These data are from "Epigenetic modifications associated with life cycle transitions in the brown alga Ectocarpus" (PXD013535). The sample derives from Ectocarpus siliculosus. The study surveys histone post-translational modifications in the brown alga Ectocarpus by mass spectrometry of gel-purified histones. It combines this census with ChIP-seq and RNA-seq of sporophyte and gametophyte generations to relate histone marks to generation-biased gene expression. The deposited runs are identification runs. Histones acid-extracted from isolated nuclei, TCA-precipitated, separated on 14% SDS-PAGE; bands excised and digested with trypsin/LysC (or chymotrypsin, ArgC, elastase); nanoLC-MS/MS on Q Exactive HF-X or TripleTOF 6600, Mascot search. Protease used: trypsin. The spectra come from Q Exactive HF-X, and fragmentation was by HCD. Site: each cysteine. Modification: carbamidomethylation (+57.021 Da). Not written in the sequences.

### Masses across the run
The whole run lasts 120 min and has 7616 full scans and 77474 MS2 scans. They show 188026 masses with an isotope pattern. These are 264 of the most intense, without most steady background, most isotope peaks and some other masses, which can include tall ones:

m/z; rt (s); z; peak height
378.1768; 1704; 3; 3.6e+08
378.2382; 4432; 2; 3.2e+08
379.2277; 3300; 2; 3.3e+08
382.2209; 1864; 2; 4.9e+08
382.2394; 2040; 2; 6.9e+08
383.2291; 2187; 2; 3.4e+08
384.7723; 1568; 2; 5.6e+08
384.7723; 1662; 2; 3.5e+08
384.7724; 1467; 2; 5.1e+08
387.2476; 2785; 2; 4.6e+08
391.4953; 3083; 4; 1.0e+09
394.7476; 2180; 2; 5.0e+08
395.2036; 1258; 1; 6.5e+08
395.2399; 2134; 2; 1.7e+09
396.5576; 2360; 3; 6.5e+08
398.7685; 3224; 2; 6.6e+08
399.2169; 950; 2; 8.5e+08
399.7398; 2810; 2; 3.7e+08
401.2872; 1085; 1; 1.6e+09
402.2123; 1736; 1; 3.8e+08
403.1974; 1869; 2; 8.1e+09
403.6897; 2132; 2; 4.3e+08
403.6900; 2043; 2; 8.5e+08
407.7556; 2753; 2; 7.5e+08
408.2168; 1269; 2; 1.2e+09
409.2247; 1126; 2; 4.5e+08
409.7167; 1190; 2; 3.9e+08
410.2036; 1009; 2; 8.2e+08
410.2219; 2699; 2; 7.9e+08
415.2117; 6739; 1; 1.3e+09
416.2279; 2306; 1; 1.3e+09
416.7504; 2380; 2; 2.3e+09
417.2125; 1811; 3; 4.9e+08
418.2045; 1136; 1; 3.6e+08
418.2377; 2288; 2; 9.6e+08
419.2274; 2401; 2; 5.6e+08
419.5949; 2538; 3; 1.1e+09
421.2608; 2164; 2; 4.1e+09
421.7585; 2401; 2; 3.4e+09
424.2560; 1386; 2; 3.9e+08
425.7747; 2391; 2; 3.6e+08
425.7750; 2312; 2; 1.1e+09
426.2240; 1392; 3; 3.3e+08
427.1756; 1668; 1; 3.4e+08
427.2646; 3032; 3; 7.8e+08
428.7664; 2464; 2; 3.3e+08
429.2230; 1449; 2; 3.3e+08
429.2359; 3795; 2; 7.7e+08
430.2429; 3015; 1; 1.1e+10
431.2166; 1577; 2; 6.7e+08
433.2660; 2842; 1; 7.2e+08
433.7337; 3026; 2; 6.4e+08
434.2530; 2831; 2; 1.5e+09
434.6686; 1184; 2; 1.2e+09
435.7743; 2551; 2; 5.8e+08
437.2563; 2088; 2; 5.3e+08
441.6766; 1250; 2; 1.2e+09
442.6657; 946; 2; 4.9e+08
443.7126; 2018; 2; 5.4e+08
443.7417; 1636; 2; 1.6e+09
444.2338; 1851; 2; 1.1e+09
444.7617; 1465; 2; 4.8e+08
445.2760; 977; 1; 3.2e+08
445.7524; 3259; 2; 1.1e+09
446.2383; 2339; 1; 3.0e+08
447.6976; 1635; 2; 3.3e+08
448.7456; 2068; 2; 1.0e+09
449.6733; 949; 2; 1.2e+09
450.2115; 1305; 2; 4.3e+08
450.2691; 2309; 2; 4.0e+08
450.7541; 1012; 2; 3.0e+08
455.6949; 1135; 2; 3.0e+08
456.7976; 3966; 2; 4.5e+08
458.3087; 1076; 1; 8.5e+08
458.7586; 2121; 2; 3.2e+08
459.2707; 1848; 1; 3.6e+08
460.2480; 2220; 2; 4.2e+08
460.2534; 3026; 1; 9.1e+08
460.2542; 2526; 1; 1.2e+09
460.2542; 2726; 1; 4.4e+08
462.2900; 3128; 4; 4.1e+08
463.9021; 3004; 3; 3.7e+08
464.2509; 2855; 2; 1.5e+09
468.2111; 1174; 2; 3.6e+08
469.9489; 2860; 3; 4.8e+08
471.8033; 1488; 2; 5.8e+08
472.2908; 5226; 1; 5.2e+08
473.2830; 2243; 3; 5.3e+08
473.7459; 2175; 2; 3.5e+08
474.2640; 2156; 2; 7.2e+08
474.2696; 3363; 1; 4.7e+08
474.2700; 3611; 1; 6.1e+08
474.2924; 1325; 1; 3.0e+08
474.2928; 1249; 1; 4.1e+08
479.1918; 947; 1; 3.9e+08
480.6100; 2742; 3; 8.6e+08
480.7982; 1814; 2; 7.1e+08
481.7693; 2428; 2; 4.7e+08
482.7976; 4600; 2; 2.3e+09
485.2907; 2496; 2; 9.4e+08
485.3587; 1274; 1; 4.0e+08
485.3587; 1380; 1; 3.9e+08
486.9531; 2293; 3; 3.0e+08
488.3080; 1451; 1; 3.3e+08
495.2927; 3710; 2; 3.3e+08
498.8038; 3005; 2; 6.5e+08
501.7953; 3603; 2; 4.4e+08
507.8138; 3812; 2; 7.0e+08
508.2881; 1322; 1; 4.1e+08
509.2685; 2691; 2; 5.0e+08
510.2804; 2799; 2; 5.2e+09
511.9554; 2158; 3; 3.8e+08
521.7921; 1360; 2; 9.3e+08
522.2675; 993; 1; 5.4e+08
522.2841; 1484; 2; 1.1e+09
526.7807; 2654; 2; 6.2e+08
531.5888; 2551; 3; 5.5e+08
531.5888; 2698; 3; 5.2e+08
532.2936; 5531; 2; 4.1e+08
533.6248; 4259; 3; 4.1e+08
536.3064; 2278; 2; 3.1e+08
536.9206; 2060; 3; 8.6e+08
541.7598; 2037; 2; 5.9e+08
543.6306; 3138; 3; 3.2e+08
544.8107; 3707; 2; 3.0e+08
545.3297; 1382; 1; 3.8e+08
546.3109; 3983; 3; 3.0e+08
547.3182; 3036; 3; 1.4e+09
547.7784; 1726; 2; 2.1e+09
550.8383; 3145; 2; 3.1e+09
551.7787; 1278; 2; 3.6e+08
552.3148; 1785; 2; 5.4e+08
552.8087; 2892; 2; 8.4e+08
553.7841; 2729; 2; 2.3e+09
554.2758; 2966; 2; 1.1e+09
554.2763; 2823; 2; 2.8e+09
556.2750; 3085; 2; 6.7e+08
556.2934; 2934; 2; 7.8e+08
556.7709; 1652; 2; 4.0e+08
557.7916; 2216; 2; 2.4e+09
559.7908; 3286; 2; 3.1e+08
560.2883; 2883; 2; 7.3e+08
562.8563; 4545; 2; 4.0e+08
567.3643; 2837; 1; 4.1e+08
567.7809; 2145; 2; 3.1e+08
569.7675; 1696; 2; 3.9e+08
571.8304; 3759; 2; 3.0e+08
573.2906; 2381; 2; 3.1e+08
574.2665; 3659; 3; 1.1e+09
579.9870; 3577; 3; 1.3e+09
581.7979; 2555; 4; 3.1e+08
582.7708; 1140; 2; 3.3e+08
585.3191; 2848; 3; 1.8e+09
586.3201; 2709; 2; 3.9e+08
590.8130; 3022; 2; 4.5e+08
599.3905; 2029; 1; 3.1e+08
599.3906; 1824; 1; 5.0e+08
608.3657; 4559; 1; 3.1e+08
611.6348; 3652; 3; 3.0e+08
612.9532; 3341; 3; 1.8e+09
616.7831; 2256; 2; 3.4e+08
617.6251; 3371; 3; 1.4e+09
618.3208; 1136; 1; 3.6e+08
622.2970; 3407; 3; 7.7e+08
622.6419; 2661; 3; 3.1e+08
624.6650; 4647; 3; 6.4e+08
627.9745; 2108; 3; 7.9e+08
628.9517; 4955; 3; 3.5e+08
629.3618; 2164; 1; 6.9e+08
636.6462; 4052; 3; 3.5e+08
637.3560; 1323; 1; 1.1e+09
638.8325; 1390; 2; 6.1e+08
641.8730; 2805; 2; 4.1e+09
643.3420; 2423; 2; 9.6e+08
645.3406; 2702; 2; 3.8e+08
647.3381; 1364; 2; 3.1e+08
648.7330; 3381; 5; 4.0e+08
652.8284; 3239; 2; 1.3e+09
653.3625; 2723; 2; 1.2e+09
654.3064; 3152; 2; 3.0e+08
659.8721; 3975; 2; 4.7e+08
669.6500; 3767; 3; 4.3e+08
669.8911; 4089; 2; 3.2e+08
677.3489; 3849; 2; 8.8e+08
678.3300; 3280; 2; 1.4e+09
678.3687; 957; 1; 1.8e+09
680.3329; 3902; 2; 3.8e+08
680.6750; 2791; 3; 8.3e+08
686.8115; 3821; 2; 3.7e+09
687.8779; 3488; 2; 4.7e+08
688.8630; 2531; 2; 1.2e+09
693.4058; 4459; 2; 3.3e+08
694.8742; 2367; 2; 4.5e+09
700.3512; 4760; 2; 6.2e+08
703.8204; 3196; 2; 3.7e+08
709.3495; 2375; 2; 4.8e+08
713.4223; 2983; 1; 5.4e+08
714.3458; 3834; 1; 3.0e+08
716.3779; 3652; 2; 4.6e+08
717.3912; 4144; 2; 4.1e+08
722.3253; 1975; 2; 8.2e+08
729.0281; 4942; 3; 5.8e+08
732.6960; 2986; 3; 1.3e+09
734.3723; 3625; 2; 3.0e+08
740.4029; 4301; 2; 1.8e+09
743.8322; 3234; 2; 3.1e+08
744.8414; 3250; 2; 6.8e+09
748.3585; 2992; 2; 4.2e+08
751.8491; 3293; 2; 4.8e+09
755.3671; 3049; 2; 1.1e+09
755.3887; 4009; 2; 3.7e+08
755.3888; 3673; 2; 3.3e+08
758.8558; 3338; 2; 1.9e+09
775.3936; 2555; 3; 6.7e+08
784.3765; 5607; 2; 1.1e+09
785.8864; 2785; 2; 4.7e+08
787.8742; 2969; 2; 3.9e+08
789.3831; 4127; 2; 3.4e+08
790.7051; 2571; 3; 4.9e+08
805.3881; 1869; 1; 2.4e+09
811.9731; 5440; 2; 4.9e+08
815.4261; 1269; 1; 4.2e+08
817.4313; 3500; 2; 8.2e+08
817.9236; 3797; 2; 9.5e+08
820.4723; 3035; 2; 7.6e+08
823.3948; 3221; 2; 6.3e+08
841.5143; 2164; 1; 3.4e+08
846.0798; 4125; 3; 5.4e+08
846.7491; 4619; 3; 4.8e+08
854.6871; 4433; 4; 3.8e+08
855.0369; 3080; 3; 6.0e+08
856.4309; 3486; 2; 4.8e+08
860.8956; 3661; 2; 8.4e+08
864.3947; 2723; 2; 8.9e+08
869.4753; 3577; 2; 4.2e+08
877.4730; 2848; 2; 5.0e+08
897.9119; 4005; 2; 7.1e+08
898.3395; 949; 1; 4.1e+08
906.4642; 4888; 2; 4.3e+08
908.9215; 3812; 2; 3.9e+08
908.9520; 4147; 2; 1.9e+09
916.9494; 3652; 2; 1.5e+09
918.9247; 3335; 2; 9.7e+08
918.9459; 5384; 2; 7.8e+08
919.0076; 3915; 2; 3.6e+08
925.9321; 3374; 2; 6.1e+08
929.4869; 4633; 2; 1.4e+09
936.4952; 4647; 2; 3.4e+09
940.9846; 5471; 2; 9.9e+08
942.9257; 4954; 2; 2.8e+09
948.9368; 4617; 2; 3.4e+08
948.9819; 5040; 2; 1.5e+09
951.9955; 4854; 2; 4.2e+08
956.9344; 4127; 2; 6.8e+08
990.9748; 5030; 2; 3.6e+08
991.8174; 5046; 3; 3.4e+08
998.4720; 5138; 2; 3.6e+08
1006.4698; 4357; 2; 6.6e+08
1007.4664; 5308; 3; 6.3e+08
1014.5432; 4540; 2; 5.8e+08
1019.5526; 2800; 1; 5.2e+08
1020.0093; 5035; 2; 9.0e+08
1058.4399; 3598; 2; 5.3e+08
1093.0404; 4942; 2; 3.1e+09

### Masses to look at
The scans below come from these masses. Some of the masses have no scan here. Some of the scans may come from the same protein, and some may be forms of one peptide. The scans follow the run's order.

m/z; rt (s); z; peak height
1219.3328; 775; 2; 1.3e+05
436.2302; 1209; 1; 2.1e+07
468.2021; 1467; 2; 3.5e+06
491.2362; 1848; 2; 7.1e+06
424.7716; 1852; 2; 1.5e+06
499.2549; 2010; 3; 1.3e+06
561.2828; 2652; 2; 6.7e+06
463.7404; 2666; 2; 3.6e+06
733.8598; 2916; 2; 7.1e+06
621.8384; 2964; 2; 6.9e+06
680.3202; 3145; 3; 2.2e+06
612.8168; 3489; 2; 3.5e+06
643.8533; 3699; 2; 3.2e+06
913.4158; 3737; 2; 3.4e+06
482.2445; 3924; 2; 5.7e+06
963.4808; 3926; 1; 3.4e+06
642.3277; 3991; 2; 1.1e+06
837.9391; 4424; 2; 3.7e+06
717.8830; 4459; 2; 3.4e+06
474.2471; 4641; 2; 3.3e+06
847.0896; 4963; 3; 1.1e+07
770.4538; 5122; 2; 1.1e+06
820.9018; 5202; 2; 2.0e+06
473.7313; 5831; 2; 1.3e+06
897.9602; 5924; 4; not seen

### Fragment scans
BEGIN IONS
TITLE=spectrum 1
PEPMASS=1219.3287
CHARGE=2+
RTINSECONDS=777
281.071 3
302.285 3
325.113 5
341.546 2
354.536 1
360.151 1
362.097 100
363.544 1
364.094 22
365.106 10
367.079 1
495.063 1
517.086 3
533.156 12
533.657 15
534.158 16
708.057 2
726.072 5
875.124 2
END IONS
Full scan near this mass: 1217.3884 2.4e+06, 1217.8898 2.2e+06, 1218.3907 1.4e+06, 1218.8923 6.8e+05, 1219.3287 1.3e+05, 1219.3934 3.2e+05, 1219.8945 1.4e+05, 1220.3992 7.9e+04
Best candidate: no reliable match

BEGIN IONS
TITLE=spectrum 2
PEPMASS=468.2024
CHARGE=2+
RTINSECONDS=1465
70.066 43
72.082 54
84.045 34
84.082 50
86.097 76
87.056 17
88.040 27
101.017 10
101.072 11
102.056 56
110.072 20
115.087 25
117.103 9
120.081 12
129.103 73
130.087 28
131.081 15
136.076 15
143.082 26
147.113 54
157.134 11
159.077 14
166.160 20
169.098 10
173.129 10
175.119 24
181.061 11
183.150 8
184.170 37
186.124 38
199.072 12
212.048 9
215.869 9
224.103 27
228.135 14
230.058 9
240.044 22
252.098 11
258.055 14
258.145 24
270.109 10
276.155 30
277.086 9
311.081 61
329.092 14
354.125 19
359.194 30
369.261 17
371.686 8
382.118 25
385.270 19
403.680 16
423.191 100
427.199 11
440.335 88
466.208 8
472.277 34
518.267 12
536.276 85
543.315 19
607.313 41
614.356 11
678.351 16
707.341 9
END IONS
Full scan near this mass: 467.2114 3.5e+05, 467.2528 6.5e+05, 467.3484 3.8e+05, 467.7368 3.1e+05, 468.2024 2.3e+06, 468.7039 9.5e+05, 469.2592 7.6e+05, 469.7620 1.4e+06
Best candidate: unidentified

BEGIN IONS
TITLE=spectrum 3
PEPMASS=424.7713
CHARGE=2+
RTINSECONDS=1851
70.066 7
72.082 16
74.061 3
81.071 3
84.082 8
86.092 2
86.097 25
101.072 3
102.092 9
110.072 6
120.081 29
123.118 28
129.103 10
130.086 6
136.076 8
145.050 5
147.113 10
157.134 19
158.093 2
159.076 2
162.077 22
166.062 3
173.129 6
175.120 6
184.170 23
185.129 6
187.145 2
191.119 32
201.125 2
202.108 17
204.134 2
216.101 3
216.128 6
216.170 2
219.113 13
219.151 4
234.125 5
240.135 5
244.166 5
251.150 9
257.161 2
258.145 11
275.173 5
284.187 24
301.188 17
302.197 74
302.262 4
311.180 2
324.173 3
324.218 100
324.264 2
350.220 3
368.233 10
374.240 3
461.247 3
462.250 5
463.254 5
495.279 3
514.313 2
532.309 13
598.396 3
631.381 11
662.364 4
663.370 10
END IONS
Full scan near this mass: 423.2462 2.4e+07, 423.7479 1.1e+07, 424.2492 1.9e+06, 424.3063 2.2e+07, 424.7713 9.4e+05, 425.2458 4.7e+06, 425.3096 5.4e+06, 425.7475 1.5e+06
Best candidate: LHVVVPGK (moderate)
Source protein: Uncharacterized protein (Esi_0280_0004, D7FUV5), if the peptide is right
Annotated peaks: imm P = 70.066 | imm V = 72.082 | imm K-NH3 = 84.082 | imm L/I = 86.097 | imm H = 110.072 | y1-H2O = 129.103 | y1-NH3 = 130.086 | y1 = 147.113 | y2 = 204.134 | b2 = 251.150 | y3 = 301.188 | b3 = 350.220 | y7++ = 368.233 | y6 = 598.396

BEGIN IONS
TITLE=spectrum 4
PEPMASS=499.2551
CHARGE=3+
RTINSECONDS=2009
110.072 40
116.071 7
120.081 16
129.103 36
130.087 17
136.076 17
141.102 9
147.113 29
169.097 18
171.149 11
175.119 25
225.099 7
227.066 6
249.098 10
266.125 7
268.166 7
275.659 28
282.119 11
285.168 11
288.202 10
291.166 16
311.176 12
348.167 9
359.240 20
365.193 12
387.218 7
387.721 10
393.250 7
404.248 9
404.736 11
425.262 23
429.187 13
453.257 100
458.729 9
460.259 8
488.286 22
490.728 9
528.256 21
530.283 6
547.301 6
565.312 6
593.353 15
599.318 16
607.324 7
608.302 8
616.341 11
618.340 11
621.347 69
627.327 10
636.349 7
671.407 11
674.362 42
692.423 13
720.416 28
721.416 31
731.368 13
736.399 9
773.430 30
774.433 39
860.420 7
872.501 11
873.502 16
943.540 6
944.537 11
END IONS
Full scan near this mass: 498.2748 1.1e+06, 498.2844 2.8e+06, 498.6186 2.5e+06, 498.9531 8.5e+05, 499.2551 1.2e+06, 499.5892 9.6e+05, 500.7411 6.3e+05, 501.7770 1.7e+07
Best candidate: QHVLSAEDQEALR (very high)
Source protein: Uncharacterized protein (Esi_0280_0004, D7FUV5)
Annotated peaks: imm H = 110.072 | y1 = 175.119 | b2-NH3 = 249.098 | b2 = 266.125 | y2 = 288.202 | b3-NH3 = 348.167 | y3 = 359.240 | b3 = 365.193 | b4-H2O = 460.259 | y4 = 488.286 | b5-H2O = 547.301 | b5 = 565.312 | y5-NH3 = 599.318 | y5 = 616.341 | b6-H2O = 618.340 | b6 = 636.349 | y6 = 731.368 | y7 = 860.420
Probable co-eluting peptide: RGAPAPAVVGSHFVK (3+), giving y1 = 147.113 | b3 = 285.168 | y3 = 393.250 | b5 = 453.257 | b7 = 621.347 | y6 = 674.362 | b8 = 720.416 | y7 = 773.430 | y8 = 872.501 | y9 = 943.540

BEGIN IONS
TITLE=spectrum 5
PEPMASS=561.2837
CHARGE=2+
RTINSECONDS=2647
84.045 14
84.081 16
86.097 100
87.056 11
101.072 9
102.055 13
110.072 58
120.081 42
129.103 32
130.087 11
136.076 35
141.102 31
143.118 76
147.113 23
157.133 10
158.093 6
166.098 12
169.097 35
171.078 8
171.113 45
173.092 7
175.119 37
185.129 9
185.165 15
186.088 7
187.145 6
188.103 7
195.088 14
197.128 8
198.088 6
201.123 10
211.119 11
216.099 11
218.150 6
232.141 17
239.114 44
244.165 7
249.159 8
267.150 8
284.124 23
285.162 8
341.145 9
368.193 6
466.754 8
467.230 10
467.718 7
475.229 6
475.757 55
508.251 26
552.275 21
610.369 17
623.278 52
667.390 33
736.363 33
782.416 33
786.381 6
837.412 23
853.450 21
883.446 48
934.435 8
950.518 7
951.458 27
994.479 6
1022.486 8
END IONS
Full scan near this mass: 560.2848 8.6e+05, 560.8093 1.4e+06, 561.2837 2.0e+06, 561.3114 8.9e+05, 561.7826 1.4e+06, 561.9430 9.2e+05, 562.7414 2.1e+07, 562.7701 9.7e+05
Best candidate: VANTIDFEGR (very high)
Source protein: Lactoylglutathione lyase, putative glyoxalase I, putative FUNCTIONS IN: lactoylglutathione lyase activity, metal ion binding INVOLVED IN: response to cold, carbohydrate metabolic process L (Esi_0265_0041, D7FU48)
Annotated peaks: imm E-H2O = 84.045 | imm L/I = 86.097 | imm N = 87.056 | imm E = 102.055 | imm F = 120.081 | a2 = 143.118 | y1-NH3 = 158.093 | b2 = 171.113 | y1 = 175.119 | int(AN) = 186.088 | int(NT-CO) = 188.103 | int(NT-H2O) = 198.088 | int(NT) = 216.099 | y2 = 232.141 | b4-H2O = 368.193 | y8-H2O++ = 467.230 | y8-NH3++ = 467.718 | y4 = 508.251 | prec-H2O++ = 552.275 | y5 = 623.278 | y6 = 736.363 | y7 = 837.412 | y8-NH3 = 934.435 | y8 = 951.458 | y9 = 1022.486

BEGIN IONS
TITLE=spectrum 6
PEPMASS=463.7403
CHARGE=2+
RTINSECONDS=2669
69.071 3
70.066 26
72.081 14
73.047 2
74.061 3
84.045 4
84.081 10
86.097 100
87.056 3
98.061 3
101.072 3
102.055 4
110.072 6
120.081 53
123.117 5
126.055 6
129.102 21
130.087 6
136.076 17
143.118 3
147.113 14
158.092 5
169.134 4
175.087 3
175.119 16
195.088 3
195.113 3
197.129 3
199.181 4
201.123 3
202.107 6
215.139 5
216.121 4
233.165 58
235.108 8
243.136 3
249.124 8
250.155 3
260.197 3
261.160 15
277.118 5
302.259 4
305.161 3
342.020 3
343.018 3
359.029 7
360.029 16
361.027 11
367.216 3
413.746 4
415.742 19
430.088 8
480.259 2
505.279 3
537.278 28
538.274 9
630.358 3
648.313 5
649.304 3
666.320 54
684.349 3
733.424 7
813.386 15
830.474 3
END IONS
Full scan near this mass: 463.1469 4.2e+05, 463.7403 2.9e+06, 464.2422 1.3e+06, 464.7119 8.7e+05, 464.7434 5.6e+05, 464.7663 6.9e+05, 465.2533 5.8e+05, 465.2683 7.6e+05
Best candidate: IFEGGTFR (high)
Source protein: Lactoylglutathione lyase, putative glyoxalase I, putative FUNCTIONS IN: lactoylglutathione lyase activity, metal ion binding INVOLVED IN: response to cold, carbohydrate metabolic process L (Esi_0265_0041, D7FU48)
Annotated peaks: imm T = 74.061 | imm E-H2O = 84.045 | imm L/I = 86.097 | imm E = 102.055 | imm F = 120.081 | y1-NH3 = 158.092 | y1 = 175.119 | a2 = 233.165 | int(TF) = 249.124 | b2 = 261.160 | int(FE) = 277.118 | y2-NH3 = 305.161 | y4 = 480.259 | y5 = 537.278 | y6-H2O = 648.313 | y6 = 666.320 | y7 = 813.386

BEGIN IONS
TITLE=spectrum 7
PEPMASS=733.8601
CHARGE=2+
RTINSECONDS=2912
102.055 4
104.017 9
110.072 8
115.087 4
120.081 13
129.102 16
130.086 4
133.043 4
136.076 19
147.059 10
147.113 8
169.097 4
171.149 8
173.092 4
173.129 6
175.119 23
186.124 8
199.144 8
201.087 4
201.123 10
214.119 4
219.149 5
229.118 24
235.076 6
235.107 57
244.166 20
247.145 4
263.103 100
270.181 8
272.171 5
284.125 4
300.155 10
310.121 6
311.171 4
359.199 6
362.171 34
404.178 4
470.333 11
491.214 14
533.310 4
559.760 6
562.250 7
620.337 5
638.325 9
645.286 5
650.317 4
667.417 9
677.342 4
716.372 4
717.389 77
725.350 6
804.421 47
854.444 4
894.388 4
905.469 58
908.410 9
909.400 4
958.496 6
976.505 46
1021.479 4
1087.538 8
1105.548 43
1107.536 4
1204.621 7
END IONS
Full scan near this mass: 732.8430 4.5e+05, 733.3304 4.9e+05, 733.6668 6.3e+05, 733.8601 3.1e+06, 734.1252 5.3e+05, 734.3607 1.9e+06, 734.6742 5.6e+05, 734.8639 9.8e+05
Best candidate: DFVEATSPSGTTVR (very high)
Source protein: Lactoylglutathione lyase, putative glyoxalase I, putative FUNCTIONS IN: lactoylglutathione lyase activity, metal ion binding INVOLVED IN: response to cold, carbohydrate metabolic process L (Esi_0265_0041, D7FU48)
Annotated peaks: imm E = 102.055 | imm F = 120.081 | int(AT) = 173.092 | int(TV-CO) = 173.129 | y1 = 175.119 | int(EA) = 201.087 | int(TV) = 201.123 | int(FV-CO) = 219.149 | int(VE) = 229.118 | a2 = 235.107 | int(FV) = 247.145 | b2 = 263.103 | int(VEA) = 300.155 | y7++ = 359.199 | b3 = 362.171 | b4 = 491.214 | b5 = 562.250 | y6 = 620.337 | b6-H2O = 645.286 | y7 = 717.389 | prec-NH3++ = 725.350 | y8 = 804.421 | y9 = 905.469 | y10-H2O = 958.496 | y10 = 976.505 | y11-H2O = 1087.538 | y11 = 1105.548 | y12 = 1204.621

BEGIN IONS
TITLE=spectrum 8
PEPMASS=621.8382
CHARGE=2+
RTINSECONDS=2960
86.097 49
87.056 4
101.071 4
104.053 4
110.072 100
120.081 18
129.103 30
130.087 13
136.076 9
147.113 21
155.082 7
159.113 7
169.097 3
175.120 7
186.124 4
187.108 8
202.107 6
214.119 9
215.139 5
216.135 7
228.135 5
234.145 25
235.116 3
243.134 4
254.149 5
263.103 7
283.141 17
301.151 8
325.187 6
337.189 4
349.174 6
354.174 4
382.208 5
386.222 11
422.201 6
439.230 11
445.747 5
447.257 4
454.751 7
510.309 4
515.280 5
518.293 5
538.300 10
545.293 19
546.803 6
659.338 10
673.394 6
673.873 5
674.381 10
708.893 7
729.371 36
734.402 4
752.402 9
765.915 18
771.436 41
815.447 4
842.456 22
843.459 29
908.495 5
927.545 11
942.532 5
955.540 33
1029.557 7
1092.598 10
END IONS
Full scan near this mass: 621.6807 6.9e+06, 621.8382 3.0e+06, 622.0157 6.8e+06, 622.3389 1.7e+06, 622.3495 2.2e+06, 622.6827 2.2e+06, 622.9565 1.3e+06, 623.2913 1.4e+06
Best candidate: GGVSVALNPVDSK (very high)
Source protein: Lactoylglutathione lyase, putative glyoxalase I, putative FUNCTIONS IN: lactoylglutathione lyase activity, metal ion binding INVOLVED IN: response to cold, carbohydrate metabolic process L (Esi_0265_0041, D7FU48)
Annotated peaks: imm L/I = 86.097 | a2 = 87.056 | y1-H2O = 129.103 | y1-NH3 = 130.087 | y1 = 147.113 | a3 = 186.124 | b3 = 214.119 | y2-H2O = 216.135 | y2 = 234.145 | b4-H2O = 283.141 | b4 = 301.151 | int(LNP) = 325.187 | y3 = 349.174 | b5-H2O = 382.208 | y10++ = 515.280 | y5 = 545.293 | y6 = 659.338 | y8 = 843.459 | y9 = 942.532 | y10 = 1029.557
Probable co-eluting peptide: RQMVVDIIHPGVANVSK (3+), giving y4 = 447.257 | y5 = 518.293 | y7 = 674.381 | b6 = 729.371 | y8 = 771.436 | b7 = 842.456 | y9 = 908.495 | b8 = 955.540 | b9 = 1092.598

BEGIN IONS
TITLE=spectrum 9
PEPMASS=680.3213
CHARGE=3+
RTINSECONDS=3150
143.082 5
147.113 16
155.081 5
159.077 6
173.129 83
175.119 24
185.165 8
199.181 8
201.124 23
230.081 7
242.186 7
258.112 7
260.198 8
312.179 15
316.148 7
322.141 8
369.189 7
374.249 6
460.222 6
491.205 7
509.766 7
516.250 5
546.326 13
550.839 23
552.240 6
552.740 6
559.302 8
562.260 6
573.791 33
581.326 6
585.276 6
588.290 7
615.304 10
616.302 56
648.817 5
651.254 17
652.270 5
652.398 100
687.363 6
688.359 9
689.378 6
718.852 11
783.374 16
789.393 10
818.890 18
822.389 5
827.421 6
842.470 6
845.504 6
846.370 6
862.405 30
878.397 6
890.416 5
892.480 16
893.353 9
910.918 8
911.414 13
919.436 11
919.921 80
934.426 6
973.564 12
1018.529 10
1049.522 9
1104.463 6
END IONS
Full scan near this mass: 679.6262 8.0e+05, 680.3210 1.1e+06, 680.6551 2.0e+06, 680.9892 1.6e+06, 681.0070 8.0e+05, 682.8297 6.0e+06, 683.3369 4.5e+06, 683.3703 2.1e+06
Best candidate: SLDSAESTREFEVFEHR (very high)
Source protein: Uncharacterized protein (Esi_0009_0053, D8LTM7)
Annotated peaks: int(SA) = 159.077 | a2 = 173.129 | y1 = 175.119 | b2 = 201.124 | y2 = 312.179 | b3 = 316.148 | int(REFE) = 562.260 | y4 = 588.290 | y9-NH3++ = 616.302 | y5 = 687.363 | y11++ = 718.852 | y12++ = 783.374 | y13++ = 818.890 | y14++ = 862.405 | y15-H2O++ = 910.918 | y15-NH3++ = 911.414 | y15++ = 919.921

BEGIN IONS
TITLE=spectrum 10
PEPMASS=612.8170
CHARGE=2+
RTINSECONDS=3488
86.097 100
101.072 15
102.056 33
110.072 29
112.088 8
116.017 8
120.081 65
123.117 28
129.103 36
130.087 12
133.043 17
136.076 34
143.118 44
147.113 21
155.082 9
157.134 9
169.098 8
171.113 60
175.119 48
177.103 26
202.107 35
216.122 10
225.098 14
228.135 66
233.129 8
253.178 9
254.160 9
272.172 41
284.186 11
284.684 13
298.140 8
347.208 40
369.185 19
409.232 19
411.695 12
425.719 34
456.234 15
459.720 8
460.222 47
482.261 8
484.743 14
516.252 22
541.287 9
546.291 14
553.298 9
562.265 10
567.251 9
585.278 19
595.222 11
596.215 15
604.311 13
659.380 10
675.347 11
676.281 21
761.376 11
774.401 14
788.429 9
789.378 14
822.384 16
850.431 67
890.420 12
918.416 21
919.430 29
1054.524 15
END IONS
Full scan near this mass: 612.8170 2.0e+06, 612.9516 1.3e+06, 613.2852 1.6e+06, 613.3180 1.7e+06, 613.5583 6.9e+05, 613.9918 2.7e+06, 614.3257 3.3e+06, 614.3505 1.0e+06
Best candidate: VAGFPAEAFSTK (very high)
Source protein: Uncharacterized protein (Esi_0280_0004, D7FUV5)
Annotated peaks: imm E = 102.056 | imm F = 120.081 | y1-H2O = 129.103 | y1-NH3 = 130.087 | a2 = 143.118 | y1 = 147.113 | b2 = 171.113 | b3 = 228.135 | int(PAE) = 298.140 | y8++ = 425.719 | y4 = 482.261 | y5 = 553.298 | y8 = 850.431 | y10 = 1054.524

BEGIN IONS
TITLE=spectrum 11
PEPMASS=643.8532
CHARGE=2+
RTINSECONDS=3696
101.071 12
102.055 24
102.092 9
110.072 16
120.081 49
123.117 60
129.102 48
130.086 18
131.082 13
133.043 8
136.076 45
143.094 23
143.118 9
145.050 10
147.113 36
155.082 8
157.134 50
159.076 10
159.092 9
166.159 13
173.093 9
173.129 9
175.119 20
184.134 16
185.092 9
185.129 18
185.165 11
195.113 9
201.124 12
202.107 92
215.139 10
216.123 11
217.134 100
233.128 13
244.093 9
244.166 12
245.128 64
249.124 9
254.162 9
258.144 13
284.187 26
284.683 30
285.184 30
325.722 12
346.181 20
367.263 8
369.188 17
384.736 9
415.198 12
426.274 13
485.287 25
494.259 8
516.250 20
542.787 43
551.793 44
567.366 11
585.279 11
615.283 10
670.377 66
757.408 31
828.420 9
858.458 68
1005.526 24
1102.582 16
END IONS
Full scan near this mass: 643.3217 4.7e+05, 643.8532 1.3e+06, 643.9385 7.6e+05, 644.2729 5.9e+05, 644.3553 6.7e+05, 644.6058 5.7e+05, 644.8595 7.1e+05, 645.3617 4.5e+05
Best candidate: AIPFTSPPSLEK (very high)
Source protein: Uncharacterized protein (Esi_0280_0004, D7FUV5)
Annotated peaks: imm E = 102.055 | imm F = 120.081 | y1-H2O = 129.102 | y1-NH3 = 130.086 | y1 = 147.113 | a2 = 157.134 | b2 = 185.129 | y2-H2O = 258.144 | y9-H2O++ = 494.259 | y10-H2O++ = 542.787 | y10++ = 551.793 | y6 = 670.377 | y7 = 757.408 | y8 = 858.458 | y9 = 1005.526 | y10 = 1102.582

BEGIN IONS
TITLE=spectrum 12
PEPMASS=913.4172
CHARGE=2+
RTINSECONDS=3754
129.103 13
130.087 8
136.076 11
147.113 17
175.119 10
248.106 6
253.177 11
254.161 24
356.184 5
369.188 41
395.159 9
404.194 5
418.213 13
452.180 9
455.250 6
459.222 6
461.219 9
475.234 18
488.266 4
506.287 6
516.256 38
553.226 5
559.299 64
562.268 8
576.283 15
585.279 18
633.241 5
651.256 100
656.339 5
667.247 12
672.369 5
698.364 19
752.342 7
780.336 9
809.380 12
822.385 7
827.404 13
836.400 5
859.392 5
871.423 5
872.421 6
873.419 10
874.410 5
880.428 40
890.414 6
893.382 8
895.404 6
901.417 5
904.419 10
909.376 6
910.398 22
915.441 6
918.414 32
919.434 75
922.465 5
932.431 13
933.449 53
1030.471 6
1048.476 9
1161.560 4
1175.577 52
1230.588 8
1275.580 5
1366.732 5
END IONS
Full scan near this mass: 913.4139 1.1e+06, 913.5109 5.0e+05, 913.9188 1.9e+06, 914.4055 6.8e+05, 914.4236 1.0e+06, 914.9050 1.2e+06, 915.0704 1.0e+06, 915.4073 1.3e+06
Best candidate: no reliable match

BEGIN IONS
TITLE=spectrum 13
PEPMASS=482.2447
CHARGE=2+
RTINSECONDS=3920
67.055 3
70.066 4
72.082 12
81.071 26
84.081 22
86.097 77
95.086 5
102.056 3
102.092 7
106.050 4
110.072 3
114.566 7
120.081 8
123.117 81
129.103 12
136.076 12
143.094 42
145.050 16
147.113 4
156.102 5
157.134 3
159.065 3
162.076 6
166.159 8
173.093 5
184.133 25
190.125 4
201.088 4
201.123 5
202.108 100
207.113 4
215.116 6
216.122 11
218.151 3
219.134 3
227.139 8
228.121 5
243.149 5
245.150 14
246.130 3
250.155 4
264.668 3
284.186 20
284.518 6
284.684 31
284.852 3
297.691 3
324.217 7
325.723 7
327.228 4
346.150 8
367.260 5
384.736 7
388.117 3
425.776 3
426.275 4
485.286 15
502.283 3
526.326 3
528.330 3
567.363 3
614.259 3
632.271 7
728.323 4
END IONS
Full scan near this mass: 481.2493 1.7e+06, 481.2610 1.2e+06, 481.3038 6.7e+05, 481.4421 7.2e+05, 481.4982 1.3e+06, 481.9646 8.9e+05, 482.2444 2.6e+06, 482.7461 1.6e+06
Best candidate: QM[Oxidation]EINLLS (high)
Source protein: ATP synthase subunit delta, chloroplastic (atpD, D1J796)
Annotated peaks: imm L/I = 86.097 | imm E = 102.056 | y1 = 106.050 | y2-H2O = 201.123 | y2 = 219.134 | b3-NH3 = 388.117 | b5-H2O = 614.259 | b5 = 632.271 | b6-NH3 = 728.323

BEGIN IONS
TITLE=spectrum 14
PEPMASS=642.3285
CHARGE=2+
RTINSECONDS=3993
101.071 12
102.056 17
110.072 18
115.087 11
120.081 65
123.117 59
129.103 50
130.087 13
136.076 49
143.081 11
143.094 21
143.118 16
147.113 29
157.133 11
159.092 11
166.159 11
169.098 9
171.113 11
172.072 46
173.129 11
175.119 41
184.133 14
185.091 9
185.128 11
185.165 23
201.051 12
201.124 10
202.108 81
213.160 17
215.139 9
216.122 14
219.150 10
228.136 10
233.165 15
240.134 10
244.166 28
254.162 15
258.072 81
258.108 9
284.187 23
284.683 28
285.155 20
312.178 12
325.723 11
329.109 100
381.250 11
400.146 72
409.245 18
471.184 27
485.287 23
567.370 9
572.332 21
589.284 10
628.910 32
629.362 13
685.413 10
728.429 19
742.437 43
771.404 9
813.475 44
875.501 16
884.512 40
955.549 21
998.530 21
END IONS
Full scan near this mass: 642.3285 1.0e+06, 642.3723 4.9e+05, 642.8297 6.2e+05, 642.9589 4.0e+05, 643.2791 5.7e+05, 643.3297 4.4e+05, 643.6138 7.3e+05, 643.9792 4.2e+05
Best candidate: unknown

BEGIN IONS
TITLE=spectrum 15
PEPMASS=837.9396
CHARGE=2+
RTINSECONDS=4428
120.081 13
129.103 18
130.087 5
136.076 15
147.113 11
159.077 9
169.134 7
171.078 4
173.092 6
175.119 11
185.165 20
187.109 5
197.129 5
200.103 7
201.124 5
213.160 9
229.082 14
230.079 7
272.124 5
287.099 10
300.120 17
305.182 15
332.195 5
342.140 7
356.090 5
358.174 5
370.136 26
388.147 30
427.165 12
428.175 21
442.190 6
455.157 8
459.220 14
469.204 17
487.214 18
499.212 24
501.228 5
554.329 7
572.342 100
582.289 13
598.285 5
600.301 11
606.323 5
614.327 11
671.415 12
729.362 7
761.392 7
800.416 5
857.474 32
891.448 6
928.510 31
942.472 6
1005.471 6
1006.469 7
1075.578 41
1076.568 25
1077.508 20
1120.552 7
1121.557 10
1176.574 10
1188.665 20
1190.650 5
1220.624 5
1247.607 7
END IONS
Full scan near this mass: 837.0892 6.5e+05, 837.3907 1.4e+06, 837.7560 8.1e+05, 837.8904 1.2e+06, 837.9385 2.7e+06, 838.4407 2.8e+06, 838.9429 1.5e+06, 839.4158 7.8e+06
Best candidate: TGGGDVLFAGEVPGIGTK (very high)
Source protein: Lactoylglutathione lyase, putative glyoxalase I, putative FUNCTIONS IN: lactoylglutathione lyase activity, metal ion binding INVOLVED IN: response to cold, carbohydrate metabolic process L (Esi_0265_0041, D7FU48)
Annotated peaks: imm F = 120.081 | y1-H2O = 129.103 | y1-NH3 = 130.087 | y1 = 147.113 | b2 = 159.077 | int(VP-CO) = 169.134 | int(VL-CO) = 185.165 | int(VP) = 197.129 | int(VL) = 213.160 | int(GGD) = 230.079 | int(GDV) = 272.124 | int(GGGD) = 287.099 | y3 = 305.182 | int(LFA) = 332.195 | b5-H2O = 370.136 | b5 = 388.147 | a6 = 459.220 | b6-H2O = 469.204 | b6 = 487.214 | y6-H2O = 554.329 | y6 = 572.342 | b7-H2O = 582.289 | b7 = 600.301 | y7 = 671.415 | b8-H2O = 729.362 | y9 = 857.474 | y10 = 928.510 | y11 = 1075.578 | y12 = 1188.665

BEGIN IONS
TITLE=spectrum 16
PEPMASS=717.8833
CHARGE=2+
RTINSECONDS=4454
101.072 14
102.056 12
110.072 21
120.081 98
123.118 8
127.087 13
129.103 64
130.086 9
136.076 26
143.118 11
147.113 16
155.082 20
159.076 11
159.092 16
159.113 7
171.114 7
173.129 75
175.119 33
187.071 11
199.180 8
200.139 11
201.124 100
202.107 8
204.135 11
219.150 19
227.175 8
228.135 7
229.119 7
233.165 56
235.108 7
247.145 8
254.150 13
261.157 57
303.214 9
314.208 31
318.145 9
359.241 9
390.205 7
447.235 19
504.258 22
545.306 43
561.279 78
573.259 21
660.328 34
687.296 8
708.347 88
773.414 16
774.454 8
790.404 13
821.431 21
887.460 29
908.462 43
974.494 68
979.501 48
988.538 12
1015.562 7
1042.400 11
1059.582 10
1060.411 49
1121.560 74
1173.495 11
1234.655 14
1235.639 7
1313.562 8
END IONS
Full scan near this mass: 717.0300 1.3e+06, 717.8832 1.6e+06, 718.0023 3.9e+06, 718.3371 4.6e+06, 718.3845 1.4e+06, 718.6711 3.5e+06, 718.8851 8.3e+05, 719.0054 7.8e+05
Best candidate: SLIFSNLDGEALR (very high)
Source protein: Uncharacterized protein (Esi_0280_0004, D7FUV5)
Annotated peaks: imm E = 102.056 | imm F = 120.081 | int(GE-CO) = 159.076 | a2 = 173.129 | y1 = 175.119 | int(GE) = 187.071 | int(LI-CO) = 199.180 | int(NL-CO) = 200.139 | b2 = 201.124 | int(LI) = 227.175 | int(NL) = 228.135 | int(LD) = 229.119 | int(FS) = 235.108 | b3 = 314.208 | y3 = 359.241 | y5 = 545.306 | y10++ = 561.279 | y6 = 660.328 | y7 = 773.414 | y8 = 887.460 | y9 = 974.494 | y10 = 1121.560 | y11 = 1234.655

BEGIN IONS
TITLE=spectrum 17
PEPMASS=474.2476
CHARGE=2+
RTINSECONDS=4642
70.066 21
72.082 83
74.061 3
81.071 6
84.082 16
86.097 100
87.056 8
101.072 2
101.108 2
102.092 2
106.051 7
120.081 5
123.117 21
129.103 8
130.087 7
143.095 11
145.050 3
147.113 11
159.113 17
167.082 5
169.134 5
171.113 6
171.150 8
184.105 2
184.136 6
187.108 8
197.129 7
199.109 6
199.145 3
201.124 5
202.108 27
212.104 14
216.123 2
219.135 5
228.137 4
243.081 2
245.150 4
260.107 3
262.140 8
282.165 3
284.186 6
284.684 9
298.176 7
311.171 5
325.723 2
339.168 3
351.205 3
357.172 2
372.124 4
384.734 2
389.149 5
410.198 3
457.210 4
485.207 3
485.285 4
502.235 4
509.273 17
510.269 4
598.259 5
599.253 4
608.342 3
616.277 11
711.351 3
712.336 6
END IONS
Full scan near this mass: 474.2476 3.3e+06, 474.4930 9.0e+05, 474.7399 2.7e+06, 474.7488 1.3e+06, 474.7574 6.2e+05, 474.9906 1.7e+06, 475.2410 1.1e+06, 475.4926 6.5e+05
Against scan 13, the neutral mass is about 15.99 Da lighter. Recurring here: that scan's y1 and y2. Shifted by that mass: scan 13's b5 to 616.277.
Best candidate: QMEINLLS (very high)
Source protein: ATP synthase subunit delta, chloroplastic (atpD, D1J796)
Annotated peaks: imm L/I = 86.097 | imm N = 87.056 | a1 = 101.072 | y1 = 106.051 | y2-H2O = 201.124 | y2 = 219.135 | b2-NH3 = 243.081 | b2 = 260.107 | b3-NH3 = 372.124 | b3 = 389.149 | b4-NH3 = 485.207 | b4 = 502.235 | b5-NH3 = 599.253 | b5 = 616.277 | b6-H2O = 711.351 | b6-NH3 = 712.336

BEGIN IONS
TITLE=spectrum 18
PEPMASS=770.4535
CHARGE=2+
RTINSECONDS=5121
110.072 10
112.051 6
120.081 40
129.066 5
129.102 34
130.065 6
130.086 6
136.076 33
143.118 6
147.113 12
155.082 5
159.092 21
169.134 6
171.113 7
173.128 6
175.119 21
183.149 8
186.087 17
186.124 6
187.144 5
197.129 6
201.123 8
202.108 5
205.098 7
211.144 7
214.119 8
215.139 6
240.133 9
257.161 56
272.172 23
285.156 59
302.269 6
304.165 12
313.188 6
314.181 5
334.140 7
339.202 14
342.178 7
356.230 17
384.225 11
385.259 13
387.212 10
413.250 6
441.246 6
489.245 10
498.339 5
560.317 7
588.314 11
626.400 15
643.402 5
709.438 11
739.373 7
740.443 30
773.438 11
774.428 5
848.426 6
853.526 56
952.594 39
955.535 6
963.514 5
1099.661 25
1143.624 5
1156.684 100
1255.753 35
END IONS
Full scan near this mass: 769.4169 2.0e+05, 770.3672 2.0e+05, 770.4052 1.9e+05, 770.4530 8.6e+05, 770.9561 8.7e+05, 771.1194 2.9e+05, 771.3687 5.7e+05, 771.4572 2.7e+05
Best candidate: AGGVVGFVINGAILPR (very high)
Source protein: Uncharacterized protein (Esi_0280_0004, D7FUV5)
Annotated peaks: imm F = 120.081 | b2 = 129.066 | y1 = 175.119 | int(LP-CO) = 183.149 | b3 = 186.087 | int(GF) = 205.098 | int(LP) = 211.144 | int(GGV) = 214.119 | a4 = 257.161 | y2 = 272.172 | b4 = 285.156 | int(VGF) = 304.165 | int(GGVV) = 313.188 | a5 = 356.230 | b5 = 384.225 | y3 = 385.259 | a6 = 413.250 | b6 = 441.246 | y4 = 498.339 | a7 = 560.317 | b7 = 588.314 | y6 = 626.400 | y7 = 740.443 | y8 = 853.526 | y9 = 952.594 | y10 = 1099.661 | y11 = 1156.684 | y12 = 1255.753

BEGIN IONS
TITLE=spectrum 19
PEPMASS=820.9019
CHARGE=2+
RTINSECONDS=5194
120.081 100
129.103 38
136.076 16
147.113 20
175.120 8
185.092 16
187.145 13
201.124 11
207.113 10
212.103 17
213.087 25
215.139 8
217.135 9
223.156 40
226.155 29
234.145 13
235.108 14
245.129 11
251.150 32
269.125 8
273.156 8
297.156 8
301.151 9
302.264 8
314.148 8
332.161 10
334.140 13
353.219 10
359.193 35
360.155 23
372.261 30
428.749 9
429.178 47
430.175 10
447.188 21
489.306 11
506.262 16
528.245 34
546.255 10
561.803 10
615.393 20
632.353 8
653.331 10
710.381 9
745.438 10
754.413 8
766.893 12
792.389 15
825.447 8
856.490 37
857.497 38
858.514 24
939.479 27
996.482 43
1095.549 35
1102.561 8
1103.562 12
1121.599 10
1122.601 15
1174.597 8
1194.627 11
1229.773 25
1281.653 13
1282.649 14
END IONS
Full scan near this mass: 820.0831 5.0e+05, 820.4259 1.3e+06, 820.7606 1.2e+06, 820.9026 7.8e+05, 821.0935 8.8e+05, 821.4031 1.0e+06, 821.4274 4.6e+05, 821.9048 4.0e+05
Best candidate: DPFSVVGFGTQFPDK (very high)
Source protein: Lactoylglutathione lyase, putative glyoxalase I, putative FUNCTIONS IN: lactoylglutathione lyase activity, metal ion binding INVOLVED IN: response to cold, carbohydrate metabolic process L (Esi_0265_0041, D7FU48)
Annotated peaks: imm F = 120.081 | y1-H2O = 129.103 | y1 = 147.113 | a2 = 185.092 | b2 = 213.087 | a3 = 332.161 | y3 = 359.193 | b3 = 360.155 | b4-H2O = 429.178 | b4 = 447.188 | y4 = 506.262 | b5-H2O = 528.245 | b5 = 546.255 | y7 = 792.389 | y9 = 996.482 | y10 = 1095.549 | y11 = 1194.627 | y12 = 1281.653 | y12 13C = 1282.649

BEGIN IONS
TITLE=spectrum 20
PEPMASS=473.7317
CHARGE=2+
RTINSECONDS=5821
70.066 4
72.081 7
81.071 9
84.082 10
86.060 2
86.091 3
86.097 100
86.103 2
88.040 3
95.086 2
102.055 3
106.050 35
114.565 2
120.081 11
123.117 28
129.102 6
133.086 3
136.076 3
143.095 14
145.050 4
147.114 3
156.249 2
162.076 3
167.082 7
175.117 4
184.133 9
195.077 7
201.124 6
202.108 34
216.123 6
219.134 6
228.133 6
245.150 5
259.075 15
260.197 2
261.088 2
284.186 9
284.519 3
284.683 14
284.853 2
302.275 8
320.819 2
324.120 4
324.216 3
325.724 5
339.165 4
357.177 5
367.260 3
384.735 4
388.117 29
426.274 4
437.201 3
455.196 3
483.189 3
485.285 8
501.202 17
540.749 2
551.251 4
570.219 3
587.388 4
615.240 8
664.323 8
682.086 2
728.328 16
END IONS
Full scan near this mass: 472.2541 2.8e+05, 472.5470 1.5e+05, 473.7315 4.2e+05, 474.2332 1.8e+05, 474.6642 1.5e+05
Against scan 13, the neutral mass is about 17.03 Da lighter. Shared peaks include that scan's y1 and y2. Shifted by that mass: that scan's b5 to 615.240.
Best candidate: [Gln->pyro-Glu]-QM[Oxidation]EINLLS (very high)
Source protein: ATP synthase subunit delta, chloroplastic (atpD, D1J796)
Annotated peaks: imm L/I = 86.097 | y1-H2O = 88.040 | imm E = 102.055 | y1 = 106.050 | b2-CH4SO = 195.077 | y2-H2O = 201.124 | y2 = 219.134 | int(IN) = 228.133 | b2 = 259.075 | b3-CH4SO = 324.120 | int(EIN-H2O) = 339.165 | int(EIN) = 357.177 | b3 = 388.117 | b4-CH4SO = 437.201 | b4-H2O = 483.189 | b4 = 501.202 | b5-CH4SO = 551.251 | b5 = 615.240 | b6 = 728.328

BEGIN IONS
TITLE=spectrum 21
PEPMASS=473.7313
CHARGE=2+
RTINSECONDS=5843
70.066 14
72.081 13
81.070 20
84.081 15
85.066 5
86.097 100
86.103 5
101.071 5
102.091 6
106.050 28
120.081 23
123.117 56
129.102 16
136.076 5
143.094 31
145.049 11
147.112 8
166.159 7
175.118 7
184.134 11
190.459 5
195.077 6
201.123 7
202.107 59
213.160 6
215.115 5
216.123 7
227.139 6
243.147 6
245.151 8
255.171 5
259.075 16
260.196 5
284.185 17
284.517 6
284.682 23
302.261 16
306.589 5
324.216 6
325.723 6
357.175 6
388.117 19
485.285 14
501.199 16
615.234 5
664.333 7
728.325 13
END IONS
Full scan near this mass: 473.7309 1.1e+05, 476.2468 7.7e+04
Same precursor as scan 20 and at about the same time. Shared peaks include scan 20's b2, b3, b4, b5, b6 and y1.
Best candidate: [Gln->pyro-Glu]-QM[Oxidation]EINLLS (very high)
Source protein: ATP synthase subunit delta, chloroplastic (atpD, D1J796)
Annotated peaks: imm L/I = 86.097 | imm Q = 101.071 | y1 = 106.050 | b2-CH4SO = 195.077 | y2-H2O = 201.123 | b2 = 259.075 | int(EIN) = 357.175 | b3 = 388.117 | b4 = 501.199 | b5 = 615.234 | b6-CH4SO = 664.333 | b6 = 728.325

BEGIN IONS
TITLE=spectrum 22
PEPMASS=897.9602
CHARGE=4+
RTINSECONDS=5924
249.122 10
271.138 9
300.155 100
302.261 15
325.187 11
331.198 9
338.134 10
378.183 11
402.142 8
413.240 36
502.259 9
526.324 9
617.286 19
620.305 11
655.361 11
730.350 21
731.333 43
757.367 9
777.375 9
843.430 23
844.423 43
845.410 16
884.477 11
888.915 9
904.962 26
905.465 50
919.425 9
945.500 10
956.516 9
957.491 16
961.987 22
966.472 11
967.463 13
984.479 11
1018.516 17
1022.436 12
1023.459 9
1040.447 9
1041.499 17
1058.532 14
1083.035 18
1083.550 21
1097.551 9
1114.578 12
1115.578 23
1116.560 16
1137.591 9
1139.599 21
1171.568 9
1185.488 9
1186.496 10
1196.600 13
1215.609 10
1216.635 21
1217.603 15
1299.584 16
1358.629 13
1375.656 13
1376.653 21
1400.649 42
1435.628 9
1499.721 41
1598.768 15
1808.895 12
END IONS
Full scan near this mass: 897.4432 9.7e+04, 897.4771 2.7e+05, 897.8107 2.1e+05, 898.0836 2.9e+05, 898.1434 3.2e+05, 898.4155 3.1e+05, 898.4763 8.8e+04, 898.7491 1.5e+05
Best candidate: unassigned

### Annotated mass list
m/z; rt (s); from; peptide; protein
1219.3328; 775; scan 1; no label; -
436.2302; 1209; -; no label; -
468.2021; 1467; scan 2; no label; -
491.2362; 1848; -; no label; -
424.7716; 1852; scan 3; LHVVVPGK (uncertain); Uncharacterized protein (D7FUV5), if the peptide is right
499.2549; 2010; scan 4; QHVLSAEDQEALR; Uncharacterized protein (D7FUV5)
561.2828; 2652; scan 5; VANTIDFEGR; Lactoylglutathione lyase, putative glyoxalase I, putative FUNCTIONS IN: lactoylglutathione lyase activity, metal ion binding INVOLVED IN: response to cold, carbohydrate metabolic process L (D7FU48)
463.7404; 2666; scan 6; IFEGGTFR; Lactoylglutathione lyase, putative glyoxalase I, putative FUNCTIONS IN: lactoylglutathione lyase activity, metal ion binding INVOLVED IN: response to cold, carbohydrate metabolic process L (D7FU48)
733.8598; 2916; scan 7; DFVEATSPSGTTVR; Lactoylglutathione lyase, putative glyoxalase I, putative FUNCTIONS IN: lactoylglutathione lyase activity, metal ion binding INVOLVED IN: response to cold, carbohydrate metabolic process L (D7FU48)
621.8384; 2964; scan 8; GGVSVALNPVDSK; Lactoylglutathione lyase, putative glyoxalase I, putative FUNCTIONS IN: lactoylglutathione lyase activity, metal ion binding INVOLVED IN: response to cold, carbohydrate metabolic process L (D7FU48)
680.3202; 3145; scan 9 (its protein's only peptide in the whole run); SLDSAESTREFEVFEHR; Uncharacterized protein (D8LTM7) (rests on one peptide)
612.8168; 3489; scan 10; VAGFPAEAFSTK; Uncharacterized protein (D7FUV5)
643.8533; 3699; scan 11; AIPFTSPPSLEK; Uncharacterized protein (D7FUV5)
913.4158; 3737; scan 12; no label; -
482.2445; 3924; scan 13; QM[Oxidation]EINLLS; atpD
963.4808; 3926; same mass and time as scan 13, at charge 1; QM[Oxidation]EINLLS; atpD
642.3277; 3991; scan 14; no label; -
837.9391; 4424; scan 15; TGGGDVLFAGEVPGIGTK; Lactoylglutathione lyase, putative glyoxalase I, putative FUNCTIONS IN: lactoylglutathione lyase activity, metal ion binding INVOLVED IN: response to cold, carbohydrate metabolic process L (D7FU48)
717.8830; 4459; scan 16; SLIFSNLDGEALR; Uncharacterized protein (D7FUV5)
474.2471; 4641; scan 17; QMEINLLS; atpD
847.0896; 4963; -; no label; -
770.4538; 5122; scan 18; AGGVVGFVINGAILPR; Uncharacterized protein (D7FUV5)
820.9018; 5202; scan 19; DPFSVVGFGTQFPDK; Lactoylglutathione lyase, putative glyoxalase I, putative FUNCTIONS IN: lactoylglutathione lyase activity, metal ion binding INVOLVED IN: response to cold, carbohydrate metabolic process L (D7FU48)
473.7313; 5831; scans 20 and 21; [Gln->pyro-Glu]-QM[Oxidation]EINLLS; atpD
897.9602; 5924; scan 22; no label; -

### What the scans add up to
- Scans 4, 10, 11, 16 and 18: 5 peptides of Uncharacterized protein (Esi_0280_0004, D7FUV5). These scans cover residues 150-161, 255-280, 285-300 and 314-325 of its 439 residues. Scan 3 may belong here too.
- Scans 5, 6, 7, 8, 15 and 19: 6 peptides of Lactoylglutathione lyase, putative glyoxalase I, putative FUNCTIONS IN: lactoylglutathione lyase activity, metal ion binding INVOLVED IN: response to cold, carbohydrate metabolic process L (Esi_0265_0041, D7FU48). These scans cover residues 214-227, 235-249, 287-307 and 332-359 of its 383 residues.